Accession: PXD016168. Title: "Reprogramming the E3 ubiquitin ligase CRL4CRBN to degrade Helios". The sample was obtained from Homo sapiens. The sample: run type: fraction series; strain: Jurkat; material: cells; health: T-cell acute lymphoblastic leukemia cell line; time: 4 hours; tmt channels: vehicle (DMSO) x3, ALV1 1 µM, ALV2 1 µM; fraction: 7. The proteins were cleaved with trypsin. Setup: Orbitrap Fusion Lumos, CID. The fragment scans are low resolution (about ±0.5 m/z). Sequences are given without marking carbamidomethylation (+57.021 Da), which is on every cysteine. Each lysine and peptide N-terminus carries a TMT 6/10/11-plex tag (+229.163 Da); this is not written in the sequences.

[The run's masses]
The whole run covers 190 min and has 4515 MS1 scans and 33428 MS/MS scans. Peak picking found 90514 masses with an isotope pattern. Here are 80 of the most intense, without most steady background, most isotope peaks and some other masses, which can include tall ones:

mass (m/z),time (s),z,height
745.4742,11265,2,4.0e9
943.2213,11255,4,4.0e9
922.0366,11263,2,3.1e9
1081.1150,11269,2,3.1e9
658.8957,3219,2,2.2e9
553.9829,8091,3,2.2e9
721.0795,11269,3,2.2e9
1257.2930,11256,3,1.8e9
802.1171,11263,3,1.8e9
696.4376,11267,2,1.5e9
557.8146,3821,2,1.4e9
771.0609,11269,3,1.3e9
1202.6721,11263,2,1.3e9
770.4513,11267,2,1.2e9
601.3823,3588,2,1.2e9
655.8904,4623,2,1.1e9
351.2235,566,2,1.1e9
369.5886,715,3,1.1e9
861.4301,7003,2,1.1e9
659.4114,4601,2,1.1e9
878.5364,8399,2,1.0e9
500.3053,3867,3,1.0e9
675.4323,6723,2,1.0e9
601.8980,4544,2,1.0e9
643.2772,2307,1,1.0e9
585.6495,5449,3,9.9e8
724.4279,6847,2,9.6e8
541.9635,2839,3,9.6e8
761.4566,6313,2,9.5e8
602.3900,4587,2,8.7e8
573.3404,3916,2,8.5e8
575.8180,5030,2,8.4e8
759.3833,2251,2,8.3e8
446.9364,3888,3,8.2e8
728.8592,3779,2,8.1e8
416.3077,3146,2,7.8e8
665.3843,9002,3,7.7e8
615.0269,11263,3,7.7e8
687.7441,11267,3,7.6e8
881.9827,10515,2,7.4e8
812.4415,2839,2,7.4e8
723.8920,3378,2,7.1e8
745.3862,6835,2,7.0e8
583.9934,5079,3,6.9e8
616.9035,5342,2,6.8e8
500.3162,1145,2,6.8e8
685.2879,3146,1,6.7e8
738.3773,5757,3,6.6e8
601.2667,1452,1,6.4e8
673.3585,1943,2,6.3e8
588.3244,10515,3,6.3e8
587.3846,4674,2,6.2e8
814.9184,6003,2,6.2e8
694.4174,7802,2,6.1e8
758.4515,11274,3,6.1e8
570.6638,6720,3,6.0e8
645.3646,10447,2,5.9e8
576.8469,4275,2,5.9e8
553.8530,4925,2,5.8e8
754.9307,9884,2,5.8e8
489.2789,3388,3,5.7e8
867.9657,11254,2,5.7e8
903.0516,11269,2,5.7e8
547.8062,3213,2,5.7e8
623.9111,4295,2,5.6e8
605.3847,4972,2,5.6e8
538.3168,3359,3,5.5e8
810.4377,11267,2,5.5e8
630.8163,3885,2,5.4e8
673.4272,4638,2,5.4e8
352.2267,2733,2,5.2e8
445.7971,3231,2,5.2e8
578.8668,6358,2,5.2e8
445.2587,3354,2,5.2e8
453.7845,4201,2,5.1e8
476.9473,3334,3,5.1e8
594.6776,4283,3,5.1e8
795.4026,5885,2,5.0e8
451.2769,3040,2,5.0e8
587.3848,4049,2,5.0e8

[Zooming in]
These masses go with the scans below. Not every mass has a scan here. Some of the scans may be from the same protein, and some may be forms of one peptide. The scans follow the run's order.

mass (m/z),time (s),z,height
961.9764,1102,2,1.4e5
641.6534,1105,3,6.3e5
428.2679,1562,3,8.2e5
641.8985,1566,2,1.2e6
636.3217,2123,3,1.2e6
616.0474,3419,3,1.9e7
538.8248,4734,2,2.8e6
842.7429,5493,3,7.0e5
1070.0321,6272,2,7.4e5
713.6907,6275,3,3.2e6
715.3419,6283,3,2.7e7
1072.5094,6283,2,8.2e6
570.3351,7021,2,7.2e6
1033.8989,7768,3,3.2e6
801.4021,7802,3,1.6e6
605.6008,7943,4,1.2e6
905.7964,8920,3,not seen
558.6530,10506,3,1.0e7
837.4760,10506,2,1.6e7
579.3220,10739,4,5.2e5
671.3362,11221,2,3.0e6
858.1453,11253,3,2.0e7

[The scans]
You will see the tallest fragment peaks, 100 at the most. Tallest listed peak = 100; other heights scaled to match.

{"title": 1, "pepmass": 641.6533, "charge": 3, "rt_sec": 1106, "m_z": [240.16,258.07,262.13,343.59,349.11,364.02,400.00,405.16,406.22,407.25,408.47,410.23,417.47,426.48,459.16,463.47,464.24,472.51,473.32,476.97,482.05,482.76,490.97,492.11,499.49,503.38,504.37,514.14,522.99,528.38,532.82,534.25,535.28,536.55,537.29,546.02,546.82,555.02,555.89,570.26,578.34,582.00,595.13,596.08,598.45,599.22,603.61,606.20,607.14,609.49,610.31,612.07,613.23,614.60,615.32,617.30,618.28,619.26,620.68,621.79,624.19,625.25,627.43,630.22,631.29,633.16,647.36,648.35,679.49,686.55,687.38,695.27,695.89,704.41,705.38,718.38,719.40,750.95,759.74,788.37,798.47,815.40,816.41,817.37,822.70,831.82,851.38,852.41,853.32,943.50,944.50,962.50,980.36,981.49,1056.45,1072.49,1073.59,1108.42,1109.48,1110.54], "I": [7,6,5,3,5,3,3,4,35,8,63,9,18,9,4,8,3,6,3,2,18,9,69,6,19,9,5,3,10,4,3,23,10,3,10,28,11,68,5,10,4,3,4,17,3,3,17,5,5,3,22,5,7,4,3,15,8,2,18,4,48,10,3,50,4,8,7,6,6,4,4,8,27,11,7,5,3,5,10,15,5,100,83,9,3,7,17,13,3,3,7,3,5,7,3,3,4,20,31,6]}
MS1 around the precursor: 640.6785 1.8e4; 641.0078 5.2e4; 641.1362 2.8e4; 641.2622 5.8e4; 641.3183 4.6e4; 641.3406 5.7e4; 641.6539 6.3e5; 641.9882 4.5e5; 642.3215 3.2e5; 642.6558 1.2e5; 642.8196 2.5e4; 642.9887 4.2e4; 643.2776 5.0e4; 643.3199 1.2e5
ID: SSVNSM[+15.9949]EQPALQGSSR
ID confidence: almost certain
Peak identities:
y2 262.13
y3 349.11
y4 406.22
y4 isotope 407.25
y8++ 408.47
b3 503.38
y5 534.25
y5 isotope 535.28
b8++ 555.02
b9++ 603.61
y11++ 610.31
b4 617.30
b4 isotope 618.28
y6 647.36
b5 704.41
y7 718.38
y7 isotope 719.40
b13++ 788.37
y8 815.40
b6 851.38
y9 943.50
b7 980.36
y10 1072.49
b8 1108.42

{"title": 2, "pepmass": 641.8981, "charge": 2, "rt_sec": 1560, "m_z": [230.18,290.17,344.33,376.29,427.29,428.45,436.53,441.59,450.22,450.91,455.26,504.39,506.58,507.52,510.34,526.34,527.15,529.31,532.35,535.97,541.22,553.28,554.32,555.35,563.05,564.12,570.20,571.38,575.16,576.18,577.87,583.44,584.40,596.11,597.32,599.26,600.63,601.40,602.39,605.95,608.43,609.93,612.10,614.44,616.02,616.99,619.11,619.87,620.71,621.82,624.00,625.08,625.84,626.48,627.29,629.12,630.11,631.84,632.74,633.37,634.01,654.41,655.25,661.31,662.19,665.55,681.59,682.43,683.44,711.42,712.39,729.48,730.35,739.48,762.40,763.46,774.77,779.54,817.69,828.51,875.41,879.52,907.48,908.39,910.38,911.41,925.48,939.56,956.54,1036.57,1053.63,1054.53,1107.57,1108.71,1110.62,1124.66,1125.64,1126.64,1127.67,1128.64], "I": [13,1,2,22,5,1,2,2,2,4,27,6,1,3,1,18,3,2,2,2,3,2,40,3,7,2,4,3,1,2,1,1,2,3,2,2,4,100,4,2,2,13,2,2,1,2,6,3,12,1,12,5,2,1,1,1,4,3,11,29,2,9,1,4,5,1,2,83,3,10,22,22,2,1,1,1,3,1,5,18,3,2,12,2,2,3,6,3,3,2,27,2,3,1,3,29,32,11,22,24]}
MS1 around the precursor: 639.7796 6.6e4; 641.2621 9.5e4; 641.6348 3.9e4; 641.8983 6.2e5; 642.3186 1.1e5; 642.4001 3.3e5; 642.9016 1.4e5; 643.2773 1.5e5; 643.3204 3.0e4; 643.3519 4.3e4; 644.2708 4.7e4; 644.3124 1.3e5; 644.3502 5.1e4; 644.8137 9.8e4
ID: PQVQPQK
ID confidence: almost certain
Peak identities:
y1 376.29
a2 427.29
b2 455.26
y2 504.39
a3 526.34
b3 554.32
b3 isotope 555.35
y3 601.40
y3 isotope 602.39
prec-H2O++ 632.74
a4 654.41
b4 682.43
b4 isotope 683.44
y4-H2O 711.42
y4-NH3 712.39
y4 729.48
y4 isotope 730.35
y5 828.51
a6 879.52
b6 907.48
b6 isotope 908.39
y6-NH3 939.56
y6 956.54

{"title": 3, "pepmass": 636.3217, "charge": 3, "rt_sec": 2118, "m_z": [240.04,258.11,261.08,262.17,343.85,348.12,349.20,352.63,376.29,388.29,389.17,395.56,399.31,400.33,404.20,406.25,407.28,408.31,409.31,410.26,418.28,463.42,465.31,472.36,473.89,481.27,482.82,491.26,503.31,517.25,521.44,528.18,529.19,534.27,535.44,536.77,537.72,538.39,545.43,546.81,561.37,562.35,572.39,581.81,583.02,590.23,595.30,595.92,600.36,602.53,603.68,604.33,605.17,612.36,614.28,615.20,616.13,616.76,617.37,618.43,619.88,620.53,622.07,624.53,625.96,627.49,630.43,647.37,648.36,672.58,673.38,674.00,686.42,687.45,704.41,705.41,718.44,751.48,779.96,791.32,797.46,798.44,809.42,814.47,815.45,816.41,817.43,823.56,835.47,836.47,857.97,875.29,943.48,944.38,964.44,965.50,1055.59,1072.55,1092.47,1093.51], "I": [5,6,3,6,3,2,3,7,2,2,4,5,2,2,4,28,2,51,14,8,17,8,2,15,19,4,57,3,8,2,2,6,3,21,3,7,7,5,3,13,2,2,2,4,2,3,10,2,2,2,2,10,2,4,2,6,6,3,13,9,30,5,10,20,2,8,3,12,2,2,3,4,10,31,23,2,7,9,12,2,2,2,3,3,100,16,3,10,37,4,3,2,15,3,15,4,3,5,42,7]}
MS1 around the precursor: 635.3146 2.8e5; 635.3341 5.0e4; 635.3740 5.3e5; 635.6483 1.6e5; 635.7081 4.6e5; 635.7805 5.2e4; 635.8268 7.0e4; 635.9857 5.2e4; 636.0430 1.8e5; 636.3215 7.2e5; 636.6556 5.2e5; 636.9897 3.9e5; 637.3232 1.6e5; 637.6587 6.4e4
Relative to scan 1, this peptide measures about 15.99 Da lighter. Recurring here: that scan's y4, y5, y6, y7, y8, y8++, y9 and y10. Moved by the same mass, divided by the ion's charge: scan 1's b6 to 835.47, b7 to 964.44, b8 to 1092.47, b8++ to 546.81, b9++ to 595.30.
ID: SSVNSMEQPALQGSSR
ID confidence: almost certain
Peak identities:
y2 262.17
y3 349.20
a2 376.29
y4-NH3 389.17
b2 404.20
y4 406.25
y4 isotope 407.28
y8++ 408.31
b6++ 418.28
y9-H2O++ 463.42
y9++ 472.36
b7++ 482.82
b3 503.31
y5 534.27
y5 isotope 535.44
y10++ 536.77
b8++ 546.81
b9++ 595.30
b4-NH3 600.36
b4 617.37
b10-H2O++ 622.07
y6 647.37
y6 isotope 648.36
b5-H2O 686.42
b11++ 687.45
b5 704.41
b5 isotope 705.41
y7 718.44
b12++ 751.48
b13++ 779.96
y8 815.45
y8 isotope 816.41
b14++ 823.56
b6 835.47
b6 isotope 836.47
y9 943.48
y9 isotope 944.38
b7 964.44
b7 isotope 965.50
y10 1072.55
b8 1092.47
b8 isotope 1093.51

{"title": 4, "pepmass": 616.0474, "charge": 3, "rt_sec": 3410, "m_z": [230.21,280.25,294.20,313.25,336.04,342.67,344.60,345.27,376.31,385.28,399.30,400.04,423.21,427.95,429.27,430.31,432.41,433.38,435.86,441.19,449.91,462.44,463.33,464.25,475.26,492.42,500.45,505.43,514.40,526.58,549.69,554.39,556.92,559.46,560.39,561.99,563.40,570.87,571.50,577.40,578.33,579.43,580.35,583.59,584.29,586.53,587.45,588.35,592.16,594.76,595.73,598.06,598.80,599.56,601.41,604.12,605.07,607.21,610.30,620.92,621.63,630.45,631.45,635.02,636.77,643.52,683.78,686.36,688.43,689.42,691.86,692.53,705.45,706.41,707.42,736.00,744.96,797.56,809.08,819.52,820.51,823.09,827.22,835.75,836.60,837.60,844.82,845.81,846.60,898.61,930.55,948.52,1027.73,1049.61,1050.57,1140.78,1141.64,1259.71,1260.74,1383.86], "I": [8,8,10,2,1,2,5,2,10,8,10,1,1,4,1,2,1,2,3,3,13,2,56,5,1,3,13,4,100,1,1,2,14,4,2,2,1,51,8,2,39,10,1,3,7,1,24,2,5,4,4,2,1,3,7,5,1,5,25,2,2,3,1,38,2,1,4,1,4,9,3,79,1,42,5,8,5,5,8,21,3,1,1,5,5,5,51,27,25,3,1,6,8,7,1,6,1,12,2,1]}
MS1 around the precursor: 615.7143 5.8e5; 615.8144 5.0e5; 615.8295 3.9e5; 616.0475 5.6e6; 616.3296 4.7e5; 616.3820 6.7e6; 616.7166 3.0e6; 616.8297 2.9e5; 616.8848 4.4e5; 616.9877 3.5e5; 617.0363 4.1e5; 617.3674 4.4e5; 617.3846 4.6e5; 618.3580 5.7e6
ID: KPITEIQDSK
ID confidence: almost certain
Peak identities:
b1++ 294.20
y1 376.31
b3++ 399.30
b4++ 449.91
y2 463.33
y2 isotope 464.25
b5-H2O++ 505.43
b5++ 514.40
a1 559.46
b6++ 570.87
y3 578.33
y3 isotope 579.43
b1 587.45
b1 isotope 588.35
prec-H2O+++ 610.30
y9++ 630.45
b7++ 635.02
y4-H2O 688.43
y4-NH3 689.42
b8++ 692.53
y4 706.41
y4 isotope 707.42
b9++ 736.00
b3 797.56
y5 819.52
y5 isotope 820.51
b4 898.61
y6 948.52
b5 1027.73
y7 1049.61
y7 isotope 1050.57
b6 1140.78
b6 isotope 1141.64
y9 1259.71
y9 isotope 1260.74
b8 1383.86

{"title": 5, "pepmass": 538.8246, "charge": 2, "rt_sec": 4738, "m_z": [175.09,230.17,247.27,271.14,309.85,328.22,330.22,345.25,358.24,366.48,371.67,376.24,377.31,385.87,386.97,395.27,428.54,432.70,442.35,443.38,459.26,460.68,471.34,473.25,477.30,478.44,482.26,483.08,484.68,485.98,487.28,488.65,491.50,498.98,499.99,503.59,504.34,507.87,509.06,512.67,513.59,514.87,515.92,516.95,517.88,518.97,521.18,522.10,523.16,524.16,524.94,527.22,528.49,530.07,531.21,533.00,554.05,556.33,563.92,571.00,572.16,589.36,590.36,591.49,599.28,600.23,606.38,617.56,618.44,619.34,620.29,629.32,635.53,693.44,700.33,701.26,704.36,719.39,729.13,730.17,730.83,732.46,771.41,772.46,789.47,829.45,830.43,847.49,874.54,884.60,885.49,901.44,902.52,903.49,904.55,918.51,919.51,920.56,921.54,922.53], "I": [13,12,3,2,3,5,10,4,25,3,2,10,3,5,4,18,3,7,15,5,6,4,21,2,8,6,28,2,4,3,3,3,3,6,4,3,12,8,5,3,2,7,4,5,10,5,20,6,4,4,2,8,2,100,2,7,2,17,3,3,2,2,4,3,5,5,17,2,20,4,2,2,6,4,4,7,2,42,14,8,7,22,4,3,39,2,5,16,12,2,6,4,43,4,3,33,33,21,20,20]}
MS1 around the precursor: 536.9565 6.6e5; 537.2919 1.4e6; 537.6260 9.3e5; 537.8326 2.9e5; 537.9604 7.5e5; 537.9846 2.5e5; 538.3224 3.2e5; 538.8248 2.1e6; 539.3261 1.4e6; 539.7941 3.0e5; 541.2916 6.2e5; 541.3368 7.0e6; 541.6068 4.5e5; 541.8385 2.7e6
ID: QLFNGLR
ID confidence: almost certain
Peak identities:
y1 175.09
y4++ 230.17
y3-NH3 328.22
a1 330.22
y3 345.25
b1 358.24
y4-NH3 442.35
y4 459.26
b2 471.34
prec-H2O++ 530.07
y5-NH3 589.36
a3 590.36
y5 606.38
b3 618.44
b3 isotope 619.34
y6 719.39
b4 732.46
b5-H2O 771.41
b5 789.47
a6 874.54
b6-H2O 884.60
b6-NH3 885.49
b6 902.52
b6 isotope 903.49

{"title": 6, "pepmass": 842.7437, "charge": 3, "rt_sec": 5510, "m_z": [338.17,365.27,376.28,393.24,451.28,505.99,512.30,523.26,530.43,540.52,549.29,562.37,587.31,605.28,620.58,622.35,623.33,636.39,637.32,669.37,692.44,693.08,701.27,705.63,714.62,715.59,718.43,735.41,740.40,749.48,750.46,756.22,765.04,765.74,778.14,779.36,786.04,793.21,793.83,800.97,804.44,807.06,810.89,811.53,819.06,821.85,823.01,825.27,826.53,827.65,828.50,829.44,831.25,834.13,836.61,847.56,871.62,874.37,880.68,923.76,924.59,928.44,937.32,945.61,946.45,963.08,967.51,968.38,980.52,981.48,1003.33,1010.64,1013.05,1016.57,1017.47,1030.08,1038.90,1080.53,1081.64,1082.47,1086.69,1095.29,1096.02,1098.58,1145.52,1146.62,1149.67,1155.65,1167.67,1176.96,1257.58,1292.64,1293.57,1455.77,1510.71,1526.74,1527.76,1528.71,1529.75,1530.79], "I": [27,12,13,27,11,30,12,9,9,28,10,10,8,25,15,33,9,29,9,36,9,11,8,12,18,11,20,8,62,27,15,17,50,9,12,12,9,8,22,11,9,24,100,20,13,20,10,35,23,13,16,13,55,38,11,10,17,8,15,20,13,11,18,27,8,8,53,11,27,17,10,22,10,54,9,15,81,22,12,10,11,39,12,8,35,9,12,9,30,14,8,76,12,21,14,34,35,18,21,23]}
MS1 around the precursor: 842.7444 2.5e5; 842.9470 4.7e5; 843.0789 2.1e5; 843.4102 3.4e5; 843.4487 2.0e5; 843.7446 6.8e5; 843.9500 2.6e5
ID: TQYPQYSCSTTGSSLNAIYR
ID confidence: almost certain
Peak identities:
y2 338.17
y3 451.28
b3-NH3 605.28
b3 622.35
b3 isotope 623.33
y5 636.39
y5 isotope 637.32
y6 749.48
y6 isotope 750.46
b11-H2O++ 765.04
b12-H2O++ 793.21
b5 847.56
y9 980.52
y9 isotope 981.48
b17++ 1038.90
b7-NH3 1080.53
b18++ 1095.29
y19++ 1098.58
b19-H2O++ 1167.67
b8 1257.58

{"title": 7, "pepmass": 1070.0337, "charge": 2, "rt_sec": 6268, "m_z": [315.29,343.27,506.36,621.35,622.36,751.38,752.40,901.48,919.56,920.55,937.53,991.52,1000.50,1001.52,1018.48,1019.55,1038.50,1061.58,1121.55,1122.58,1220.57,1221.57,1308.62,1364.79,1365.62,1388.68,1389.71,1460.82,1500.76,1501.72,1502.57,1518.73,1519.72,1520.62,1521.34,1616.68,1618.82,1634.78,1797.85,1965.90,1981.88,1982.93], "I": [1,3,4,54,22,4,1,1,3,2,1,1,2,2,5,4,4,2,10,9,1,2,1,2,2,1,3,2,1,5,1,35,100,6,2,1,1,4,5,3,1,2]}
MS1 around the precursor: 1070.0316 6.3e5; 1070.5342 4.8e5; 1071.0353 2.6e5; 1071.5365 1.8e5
ID: IYDPGGSVPSGEASAAFER
ID confidence: highly likely
Peak identities:
a1 315.29
b1 343.27
b2 506.36
b3 621.35
b3 isotope 622.36
y7 751.38
y7 isotope 752.40
b7-H2O 901.48
b7 919.56
b8-H2O 1000.50
b8 1018.48
y11 1121.55
b12 1388.68
y16-H2O 1500.76
y16-NH3 1501.72
y16-NH3 isotope 1502.57
y16 1518.73

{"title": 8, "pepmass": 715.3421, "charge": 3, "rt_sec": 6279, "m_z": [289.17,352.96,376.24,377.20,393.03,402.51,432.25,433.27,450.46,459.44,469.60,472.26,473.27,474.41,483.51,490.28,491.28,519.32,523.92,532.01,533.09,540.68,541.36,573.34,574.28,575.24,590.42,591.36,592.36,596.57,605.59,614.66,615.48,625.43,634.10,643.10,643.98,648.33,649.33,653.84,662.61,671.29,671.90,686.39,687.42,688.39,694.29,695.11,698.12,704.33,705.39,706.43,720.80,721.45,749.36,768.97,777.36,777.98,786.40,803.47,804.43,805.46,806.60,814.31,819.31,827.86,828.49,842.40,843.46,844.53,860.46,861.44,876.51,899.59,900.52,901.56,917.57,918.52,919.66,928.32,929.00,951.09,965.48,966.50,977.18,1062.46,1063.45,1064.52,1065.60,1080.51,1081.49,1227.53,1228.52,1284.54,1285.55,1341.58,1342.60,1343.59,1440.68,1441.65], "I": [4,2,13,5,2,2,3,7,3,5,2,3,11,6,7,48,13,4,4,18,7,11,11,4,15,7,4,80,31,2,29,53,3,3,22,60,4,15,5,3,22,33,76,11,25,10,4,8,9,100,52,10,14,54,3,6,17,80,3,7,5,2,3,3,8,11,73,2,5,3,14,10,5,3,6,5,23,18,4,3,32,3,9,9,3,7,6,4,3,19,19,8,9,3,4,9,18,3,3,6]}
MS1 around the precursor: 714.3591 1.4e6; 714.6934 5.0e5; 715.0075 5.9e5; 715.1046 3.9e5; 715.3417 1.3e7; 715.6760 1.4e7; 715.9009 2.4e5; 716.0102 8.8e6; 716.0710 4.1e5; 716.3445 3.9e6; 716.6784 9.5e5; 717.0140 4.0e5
ID: SDSEGPYDFGGVLTNSNR
ID confidence: almost certain
Peak identities:
y2 289.17
y3 376.24
b2 432.25
y9++ 459.44
y4-H2O 472.26
y4-NH3 473.27
y4 490.28
b3 519.32
y5-H2O 573.34
y5-NH3 574.28
y5-NH3 isotope 575.24
y11++ 590.42
y5 591.36
y5 isotope 592.36
b9-H2O++ 605.59
b9++ 614.66
b10-H2O++ 634.10
b10++ 643.10
b4 648.33
b4 isotope 649.33
b11++ 671.29
y12++ 671.90
y6-H2O 686.39
y6-NH3 or b5-H2O 687.42
y6 704.33
b12++ or y13++ 720.80
b13++ 777.36
y7-NH3 786.40
y7 803.47
b14++ 827.86
y8-NH3 843.46
y8-NH3 isotope 844.53
y8 860.46
y8 isotope 861.44
y9-NH3 900.52
y9 917.57
y9 isotope 918.52
b7 965.48
b8-H2O 1062.46
b8 1080.51
b9 1227.53
b10 1284.54
b11 1341.58
y12 1342.60
y12 isotope 1343.59
b12 1440.68

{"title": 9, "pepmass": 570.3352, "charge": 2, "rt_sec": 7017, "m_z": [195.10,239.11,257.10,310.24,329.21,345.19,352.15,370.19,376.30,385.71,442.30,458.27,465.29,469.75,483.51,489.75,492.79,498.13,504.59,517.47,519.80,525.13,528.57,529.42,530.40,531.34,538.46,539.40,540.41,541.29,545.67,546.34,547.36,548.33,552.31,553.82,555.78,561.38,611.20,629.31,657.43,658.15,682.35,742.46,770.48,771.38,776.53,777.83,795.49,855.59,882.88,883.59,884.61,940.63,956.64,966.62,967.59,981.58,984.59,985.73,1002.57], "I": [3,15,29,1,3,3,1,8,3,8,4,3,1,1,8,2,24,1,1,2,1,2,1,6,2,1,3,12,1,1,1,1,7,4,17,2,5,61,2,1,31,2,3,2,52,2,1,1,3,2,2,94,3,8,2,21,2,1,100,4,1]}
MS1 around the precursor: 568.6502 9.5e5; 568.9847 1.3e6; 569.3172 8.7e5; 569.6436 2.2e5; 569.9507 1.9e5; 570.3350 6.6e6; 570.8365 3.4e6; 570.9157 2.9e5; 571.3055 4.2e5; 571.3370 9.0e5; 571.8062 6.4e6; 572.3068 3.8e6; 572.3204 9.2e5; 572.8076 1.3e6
ID: DIAQLLTH
ID confidence: almost certain
Peak identities:
y2-H2O 239.11
y2 257.10
b1 345.19
y3 370.19
b2 458.27
b3 529.42
b3 isotope 530.40
prec-H2O++ 561.38
b4 657.43
y6 682.35
b5 770.48
b5 isotope 771.38
y7 795.49
a6 855.59
b6 883.59
b6 isotope 884.61
b7-H2O 966.62
b7 984.59
b7 isotope 985.73

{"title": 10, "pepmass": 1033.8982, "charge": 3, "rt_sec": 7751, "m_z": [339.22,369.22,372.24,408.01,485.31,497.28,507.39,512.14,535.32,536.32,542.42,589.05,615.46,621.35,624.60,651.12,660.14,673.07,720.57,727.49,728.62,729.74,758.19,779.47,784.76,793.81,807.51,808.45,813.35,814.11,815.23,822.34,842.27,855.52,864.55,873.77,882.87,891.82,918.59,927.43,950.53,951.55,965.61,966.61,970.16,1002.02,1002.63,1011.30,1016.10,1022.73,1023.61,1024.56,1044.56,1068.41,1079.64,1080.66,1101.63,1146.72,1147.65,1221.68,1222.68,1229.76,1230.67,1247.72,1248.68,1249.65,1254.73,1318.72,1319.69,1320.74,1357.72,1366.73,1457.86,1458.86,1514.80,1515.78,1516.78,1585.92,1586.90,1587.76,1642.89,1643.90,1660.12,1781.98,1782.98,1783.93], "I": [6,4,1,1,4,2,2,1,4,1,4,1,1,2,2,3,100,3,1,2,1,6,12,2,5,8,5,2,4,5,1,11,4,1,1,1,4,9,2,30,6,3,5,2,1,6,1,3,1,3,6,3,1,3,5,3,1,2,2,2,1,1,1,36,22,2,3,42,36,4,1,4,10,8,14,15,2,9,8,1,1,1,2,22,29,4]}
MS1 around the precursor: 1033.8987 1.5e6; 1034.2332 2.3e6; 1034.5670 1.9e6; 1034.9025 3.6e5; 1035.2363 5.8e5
ID: AALGPPAGTGGPAPLQPVPPTPAQTEQPPR
ID confidence: almost certain
Peak identities:
y3 369.22
b3 485.31
b4 542.42
y12++ 660.14
y6 727.49
y6 isotope 728.62
b15++ 729.74
y14++ 758.19
b7 807.51
b7 isotope 808.45
y15++ 822.34
b17++ 842.27
b8 864.55
b18++ 891.82
y17++ 927.43
b9 965.61
b9 isotope 966.61
y19-H2O++ 1002.02
y19++ 1011.30
b10 1022.73
y9 1023.61
y9 isotope 1024.56
b11 1079.64
b11 isotope 1080.66
y11 1221.68
y11 isotope 1222.68
b13 1247.72
b13 isotope 1248.68
y12 1318.72
y12 isotope 1319.69
b15 1457.86
b15 isotope 1458.86
y14 1514.80
y14 isotope 1515.78
b16 1585.92
b16 isotope 1586.90
y15 1642.89
y15 isotope 1643.90
b18 1781.98
b18 isotope 1782.98

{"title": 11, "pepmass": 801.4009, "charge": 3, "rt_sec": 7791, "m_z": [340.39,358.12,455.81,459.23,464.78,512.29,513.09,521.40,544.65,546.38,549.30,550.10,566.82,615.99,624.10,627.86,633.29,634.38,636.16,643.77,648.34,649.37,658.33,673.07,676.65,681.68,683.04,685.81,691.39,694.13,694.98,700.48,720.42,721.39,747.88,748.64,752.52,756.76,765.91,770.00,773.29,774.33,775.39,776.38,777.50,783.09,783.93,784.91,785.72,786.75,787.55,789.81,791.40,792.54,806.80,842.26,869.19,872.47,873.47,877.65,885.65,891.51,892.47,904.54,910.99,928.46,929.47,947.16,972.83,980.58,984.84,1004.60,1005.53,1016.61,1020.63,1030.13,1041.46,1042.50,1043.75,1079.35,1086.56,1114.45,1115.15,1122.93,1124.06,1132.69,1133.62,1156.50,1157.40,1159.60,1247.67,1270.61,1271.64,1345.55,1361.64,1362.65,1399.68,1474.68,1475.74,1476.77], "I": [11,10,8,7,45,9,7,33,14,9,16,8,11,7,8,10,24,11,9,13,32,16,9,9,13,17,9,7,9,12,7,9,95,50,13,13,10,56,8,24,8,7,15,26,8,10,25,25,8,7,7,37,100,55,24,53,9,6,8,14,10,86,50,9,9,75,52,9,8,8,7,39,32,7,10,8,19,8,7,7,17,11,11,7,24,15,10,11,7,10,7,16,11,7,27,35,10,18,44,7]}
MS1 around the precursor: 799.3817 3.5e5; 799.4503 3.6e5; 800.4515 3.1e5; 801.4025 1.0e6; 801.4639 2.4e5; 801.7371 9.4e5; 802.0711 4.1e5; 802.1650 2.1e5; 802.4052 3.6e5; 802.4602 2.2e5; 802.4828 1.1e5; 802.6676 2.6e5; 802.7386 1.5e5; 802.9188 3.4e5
ID: DGFVQDIQNDIHASSSLNGR
ID confidence: almost certain
Peak identities:
y4 459.23
y9++ 464.78
y10++ 521.40
y5 546.38
b3 549.30
y6 633.29
y6 isotope 634.38
b4 648.34
b4 isotope 649.37
y7 720.42
y7 isotope 721.39
y14++ 756.76
b5 776.38
b5 isotope 777.50
y8 791.40
y8 isotope 792.54
b13++ 842.26
b6-H2O 873.47
b14++ 885.65
b6 891.51
b6 isotope 892.47
y9 928.46
y9 isotope 929.47
b7 1004.60
y10 1041.46
y10 isotope 1042.50
b8 1132.69
b8 isotope 1133.62
y11 1156.50
y11 isotope 1157.40
y12 1270.61
y12 isotope 1271.64
b10 1361.64
b11 1474.68

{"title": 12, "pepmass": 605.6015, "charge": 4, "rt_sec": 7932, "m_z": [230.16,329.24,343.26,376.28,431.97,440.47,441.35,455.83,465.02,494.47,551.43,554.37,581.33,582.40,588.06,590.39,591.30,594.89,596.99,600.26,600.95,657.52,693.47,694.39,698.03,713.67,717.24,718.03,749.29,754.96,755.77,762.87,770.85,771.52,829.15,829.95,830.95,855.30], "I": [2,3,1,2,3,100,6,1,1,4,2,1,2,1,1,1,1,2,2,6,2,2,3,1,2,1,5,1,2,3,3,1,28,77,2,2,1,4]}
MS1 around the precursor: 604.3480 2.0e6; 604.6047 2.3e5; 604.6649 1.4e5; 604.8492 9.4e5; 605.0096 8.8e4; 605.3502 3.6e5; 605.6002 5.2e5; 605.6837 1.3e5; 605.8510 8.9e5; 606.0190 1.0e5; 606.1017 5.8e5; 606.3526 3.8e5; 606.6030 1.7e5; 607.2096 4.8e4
ID: IMAATNRPDIIDPAILRPGR
ID confidence: almost certain
Peak identities:
y3 329.24
y8++ 440.47
b7++ 494.47
b9++ 600.26
b19+++ 749.29
b12++ 770.85
b14++ 855.30

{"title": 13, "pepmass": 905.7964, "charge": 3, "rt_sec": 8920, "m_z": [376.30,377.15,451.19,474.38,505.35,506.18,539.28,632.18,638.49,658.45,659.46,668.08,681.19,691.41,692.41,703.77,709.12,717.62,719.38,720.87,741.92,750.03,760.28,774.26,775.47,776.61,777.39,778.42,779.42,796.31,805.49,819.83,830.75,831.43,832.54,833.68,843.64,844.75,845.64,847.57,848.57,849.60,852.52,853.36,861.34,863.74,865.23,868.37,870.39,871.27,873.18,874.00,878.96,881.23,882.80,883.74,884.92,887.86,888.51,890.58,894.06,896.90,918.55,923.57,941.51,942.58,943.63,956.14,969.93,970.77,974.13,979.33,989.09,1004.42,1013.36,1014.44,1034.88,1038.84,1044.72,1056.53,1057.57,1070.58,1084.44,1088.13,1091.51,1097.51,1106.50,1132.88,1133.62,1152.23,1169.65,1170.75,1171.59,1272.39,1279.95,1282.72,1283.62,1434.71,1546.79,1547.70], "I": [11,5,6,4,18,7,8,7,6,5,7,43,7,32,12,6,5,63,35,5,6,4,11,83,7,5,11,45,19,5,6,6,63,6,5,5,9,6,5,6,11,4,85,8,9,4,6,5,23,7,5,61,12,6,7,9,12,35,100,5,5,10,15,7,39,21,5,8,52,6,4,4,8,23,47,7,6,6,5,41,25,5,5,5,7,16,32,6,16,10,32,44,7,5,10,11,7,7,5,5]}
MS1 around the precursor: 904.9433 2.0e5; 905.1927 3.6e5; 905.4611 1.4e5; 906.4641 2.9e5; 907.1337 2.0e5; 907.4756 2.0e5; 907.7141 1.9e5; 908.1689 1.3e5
ID: RDECLQSSEVILDYSWEK
ID confidence: almost certain
Peak identities:
y1 376.30
y2 505.35
y2 isotope 506.18
b9++ 668.08
y3 691.41
y3 isotope 692.41
b10++ 717.62
b11++ 774.26
y4 778.42
y4 isotope 779.42
b12++ 830.75
b13-H2O++ 878.96
b13++ 887.86
y5-H2O 923.57
y5 941.51
y5 isotope 942.58
b14++ 969.93
b15-H2O++ or b15-NH3++ 1004.42
b15++ 1013.36
y6 1056.53
y6 isotope 1057.57
b16-NH3++ or b16-H2O++ 1097.51
b16++ 1106.50
y7 1169.65
b17++ 1170.75
y8 1282.72
y8 isotope 1283.62
b11 1546.79
b11 isotope 1547.70

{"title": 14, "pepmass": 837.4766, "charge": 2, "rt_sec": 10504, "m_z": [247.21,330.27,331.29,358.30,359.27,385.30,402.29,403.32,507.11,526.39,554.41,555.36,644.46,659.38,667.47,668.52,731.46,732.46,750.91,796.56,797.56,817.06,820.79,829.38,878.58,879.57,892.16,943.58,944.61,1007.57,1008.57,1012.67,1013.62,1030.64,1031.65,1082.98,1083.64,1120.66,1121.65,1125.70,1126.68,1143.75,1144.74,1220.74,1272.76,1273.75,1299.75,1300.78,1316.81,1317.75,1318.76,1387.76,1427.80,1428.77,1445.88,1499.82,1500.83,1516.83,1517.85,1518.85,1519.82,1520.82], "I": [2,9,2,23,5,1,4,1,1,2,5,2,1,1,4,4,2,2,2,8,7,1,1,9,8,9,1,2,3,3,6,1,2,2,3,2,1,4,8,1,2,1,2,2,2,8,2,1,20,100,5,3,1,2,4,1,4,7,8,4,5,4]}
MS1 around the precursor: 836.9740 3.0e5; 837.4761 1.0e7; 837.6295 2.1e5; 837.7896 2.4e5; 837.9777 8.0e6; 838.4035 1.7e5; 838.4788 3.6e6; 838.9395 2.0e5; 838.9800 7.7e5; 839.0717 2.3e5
ID: QPVLEFSLENLR
ID confidence: almost certain
Peak identities:
a1 330.27
b1 358.30
b1 isotope 359.27
y3 402.29
y3 isotope 403.32
a3 526.39
b3 554.41
y5 644.46
b4 667.47
y6 731.46
b5 796.56
prec-NH3++ 829.38
y7 878.58
b6 943.58
y8 1007.57
b7-H2O 1012.67
b7-NH3 1013.62
b7 1030.64
y9 1120.66
b8-H2O 1125.70
b8 1143.75
b9 1272.76
y11 1316.81

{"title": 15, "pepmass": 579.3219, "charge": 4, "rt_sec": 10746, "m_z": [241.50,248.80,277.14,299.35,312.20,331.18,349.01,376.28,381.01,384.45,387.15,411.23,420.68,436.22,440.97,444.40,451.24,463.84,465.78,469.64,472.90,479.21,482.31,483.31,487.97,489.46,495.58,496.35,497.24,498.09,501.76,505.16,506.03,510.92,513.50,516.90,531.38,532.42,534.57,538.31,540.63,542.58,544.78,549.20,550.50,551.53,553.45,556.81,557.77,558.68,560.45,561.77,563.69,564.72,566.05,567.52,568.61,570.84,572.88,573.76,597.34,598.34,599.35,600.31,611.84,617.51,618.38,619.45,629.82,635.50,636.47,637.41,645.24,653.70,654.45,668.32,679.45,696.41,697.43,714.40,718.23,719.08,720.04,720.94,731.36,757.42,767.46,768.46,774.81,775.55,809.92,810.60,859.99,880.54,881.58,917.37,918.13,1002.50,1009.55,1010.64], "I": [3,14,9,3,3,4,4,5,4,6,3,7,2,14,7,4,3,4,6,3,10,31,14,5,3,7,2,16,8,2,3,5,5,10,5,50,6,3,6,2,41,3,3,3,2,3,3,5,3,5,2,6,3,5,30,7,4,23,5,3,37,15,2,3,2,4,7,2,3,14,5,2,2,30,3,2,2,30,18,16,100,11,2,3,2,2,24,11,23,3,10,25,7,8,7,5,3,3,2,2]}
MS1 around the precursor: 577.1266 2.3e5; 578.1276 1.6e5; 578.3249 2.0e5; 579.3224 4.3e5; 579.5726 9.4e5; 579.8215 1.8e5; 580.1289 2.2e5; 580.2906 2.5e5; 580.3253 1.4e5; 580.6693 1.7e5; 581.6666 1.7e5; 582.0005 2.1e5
ID: unidentified

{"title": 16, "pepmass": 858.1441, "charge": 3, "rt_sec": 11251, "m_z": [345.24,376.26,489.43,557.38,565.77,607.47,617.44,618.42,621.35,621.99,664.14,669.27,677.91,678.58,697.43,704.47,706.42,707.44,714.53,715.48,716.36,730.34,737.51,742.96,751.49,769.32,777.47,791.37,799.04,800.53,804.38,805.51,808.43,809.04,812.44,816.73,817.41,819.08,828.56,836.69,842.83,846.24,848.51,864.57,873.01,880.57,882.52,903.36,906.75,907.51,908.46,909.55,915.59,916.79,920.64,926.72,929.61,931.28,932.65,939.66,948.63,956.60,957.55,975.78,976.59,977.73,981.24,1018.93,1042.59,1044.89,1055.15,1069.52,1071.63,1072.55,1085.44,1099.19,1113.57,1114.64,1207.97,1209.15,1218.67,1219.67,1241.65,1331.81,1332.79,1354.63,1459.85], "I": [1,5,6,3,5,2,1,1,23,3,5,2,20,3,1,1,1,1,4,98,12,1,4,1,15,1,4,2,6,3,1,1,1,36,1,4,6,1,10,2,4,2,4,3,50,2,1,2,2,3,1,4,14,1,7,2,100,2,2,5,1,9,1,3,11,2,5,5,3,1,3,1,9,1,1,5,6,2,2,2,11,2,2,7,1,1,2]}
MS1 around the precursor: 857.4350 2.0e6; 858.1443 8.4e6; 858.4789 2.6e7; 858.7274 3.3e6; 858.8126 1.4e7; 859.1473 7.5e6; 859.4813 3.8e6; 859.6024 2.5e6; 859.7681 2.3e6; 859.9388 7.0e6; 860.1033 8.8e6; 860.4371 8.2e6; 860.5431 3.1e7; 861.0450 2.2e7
ID: DVGYLAQHQLFDQIPELK
ID confidence: almost certain
Peak identities:
y1 376.26
y2 489.43
b8++ 557.38
b9++ 621.35
b10++ 677.91
y4 715.48
y4 isotope 716.36
b11++ 751.49
b5 777.47
y11++ 799.04
b12++ 809.04
y5 828.56
b6 848.51
b13++ 873.01
b14-H2O++ 920.64
b14++ 929.61
y6-NH3 939.66
y6 956.60
y6 isotope 957.55
b7 976.59
b7 isotope 977.73
b16++ 1042.59
y7 1071.63
y7 isotope 1072.55
b17++ 1099.19
b8 1113.57
b8 isotope 1114.64
y8 1218.67
y8 isotope 1219.67
y9 1331.81
y9 isotope 1332.79
y10 1459.85

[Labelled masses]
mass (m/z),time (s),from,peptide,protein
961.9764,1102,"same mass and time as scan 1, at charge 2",SSVNSM[+15.9949]EQPALQGSSR,KANSL1
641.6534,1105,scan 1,SSVNSM[+15.9949]EQPALQGSSR,KANSL1
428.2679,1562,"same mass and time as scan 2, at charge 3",PQVQPQK,FECH
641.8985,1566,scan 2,PQVQPQK,FECH
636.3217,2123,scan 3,SSVNSMEQPALQGSSR,KANSL1
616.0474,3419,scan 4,KPITEIQDSK,NVL
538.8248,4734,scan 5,QLFNGLR,SCAI
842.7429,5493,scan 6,TQYPQYSCSTTGSSLNAIYR,FECH
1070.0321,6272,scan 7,IYDPGGSVPSGEASAAFER,TNIP1
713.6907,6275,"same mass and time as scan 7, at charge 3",IYDPGGSVPSGEASAAFER,TNIP1
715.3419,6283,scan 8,SDSEGPYDFGGVLTNSNR,SCAI
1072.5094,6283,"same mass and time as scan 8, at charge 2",SDSEGPYDFGGVLTNSNR,SCAI
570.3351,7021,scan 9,DIAQLLTH,SCAI
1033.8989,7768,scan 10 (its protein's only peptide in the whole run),AALGPPAGTGGPAPLQPVPPTPAQTEQPPR,IGHMBP2 (rests on one peptide)
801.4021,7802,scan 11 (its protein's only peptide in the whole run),DGFVQDIQNDIHASSSLNGR,ACBD5 (rests on one peptide)
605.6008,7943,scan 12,IMAATNRPDIIDPAILRPGR,NVL
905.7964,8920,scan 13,RDECLQSSEVILDYSWEK,KDM8
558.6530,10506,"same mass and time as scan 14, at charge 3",QPVLEFSLENLR,KANSL1
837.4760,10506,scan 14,QPVLEFSLENLR,KANSL1
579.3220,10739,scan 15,unknown,-
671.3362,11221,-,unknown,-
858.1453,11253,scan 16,DVGYLAQHQLFDQIPELK,KDM8

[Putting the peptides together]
- Scans 1, 3 and 14: 2 peptides of KAT8 regulatory NSL complex subunit 1 (KANSL1, Q7Z3B3). These scans cover residues 128-139 and 232-247 of its 1105 residues.
- Scans 2 and 6: 2 peptides of Ferrochelatase, mitochondrial (FECH, P22830). These scans cover residues 58-64 and 189-208 of its 423 residues.
- Scans 4 and 12: 2 peptides of Nuclear valosin-containing protein-like (NVL, O15381). These scans cover residues 199-208 and 720-739 of its 856 residues.
- Scans 5, 8 and 9: 3 peptides of Protein SCAI (SCAI, Q8N9R8). These scans cover residues 71-77, 378-395 and 513-520 of its 606 residues.
- Scans 13 and 16: 2 peptides of Bifunctional peptidase and arginyl-hydroxylase JMJD5 (KDM8, Q8N371). These scans cover residues 61-78 and 269-286 of its 416 residues.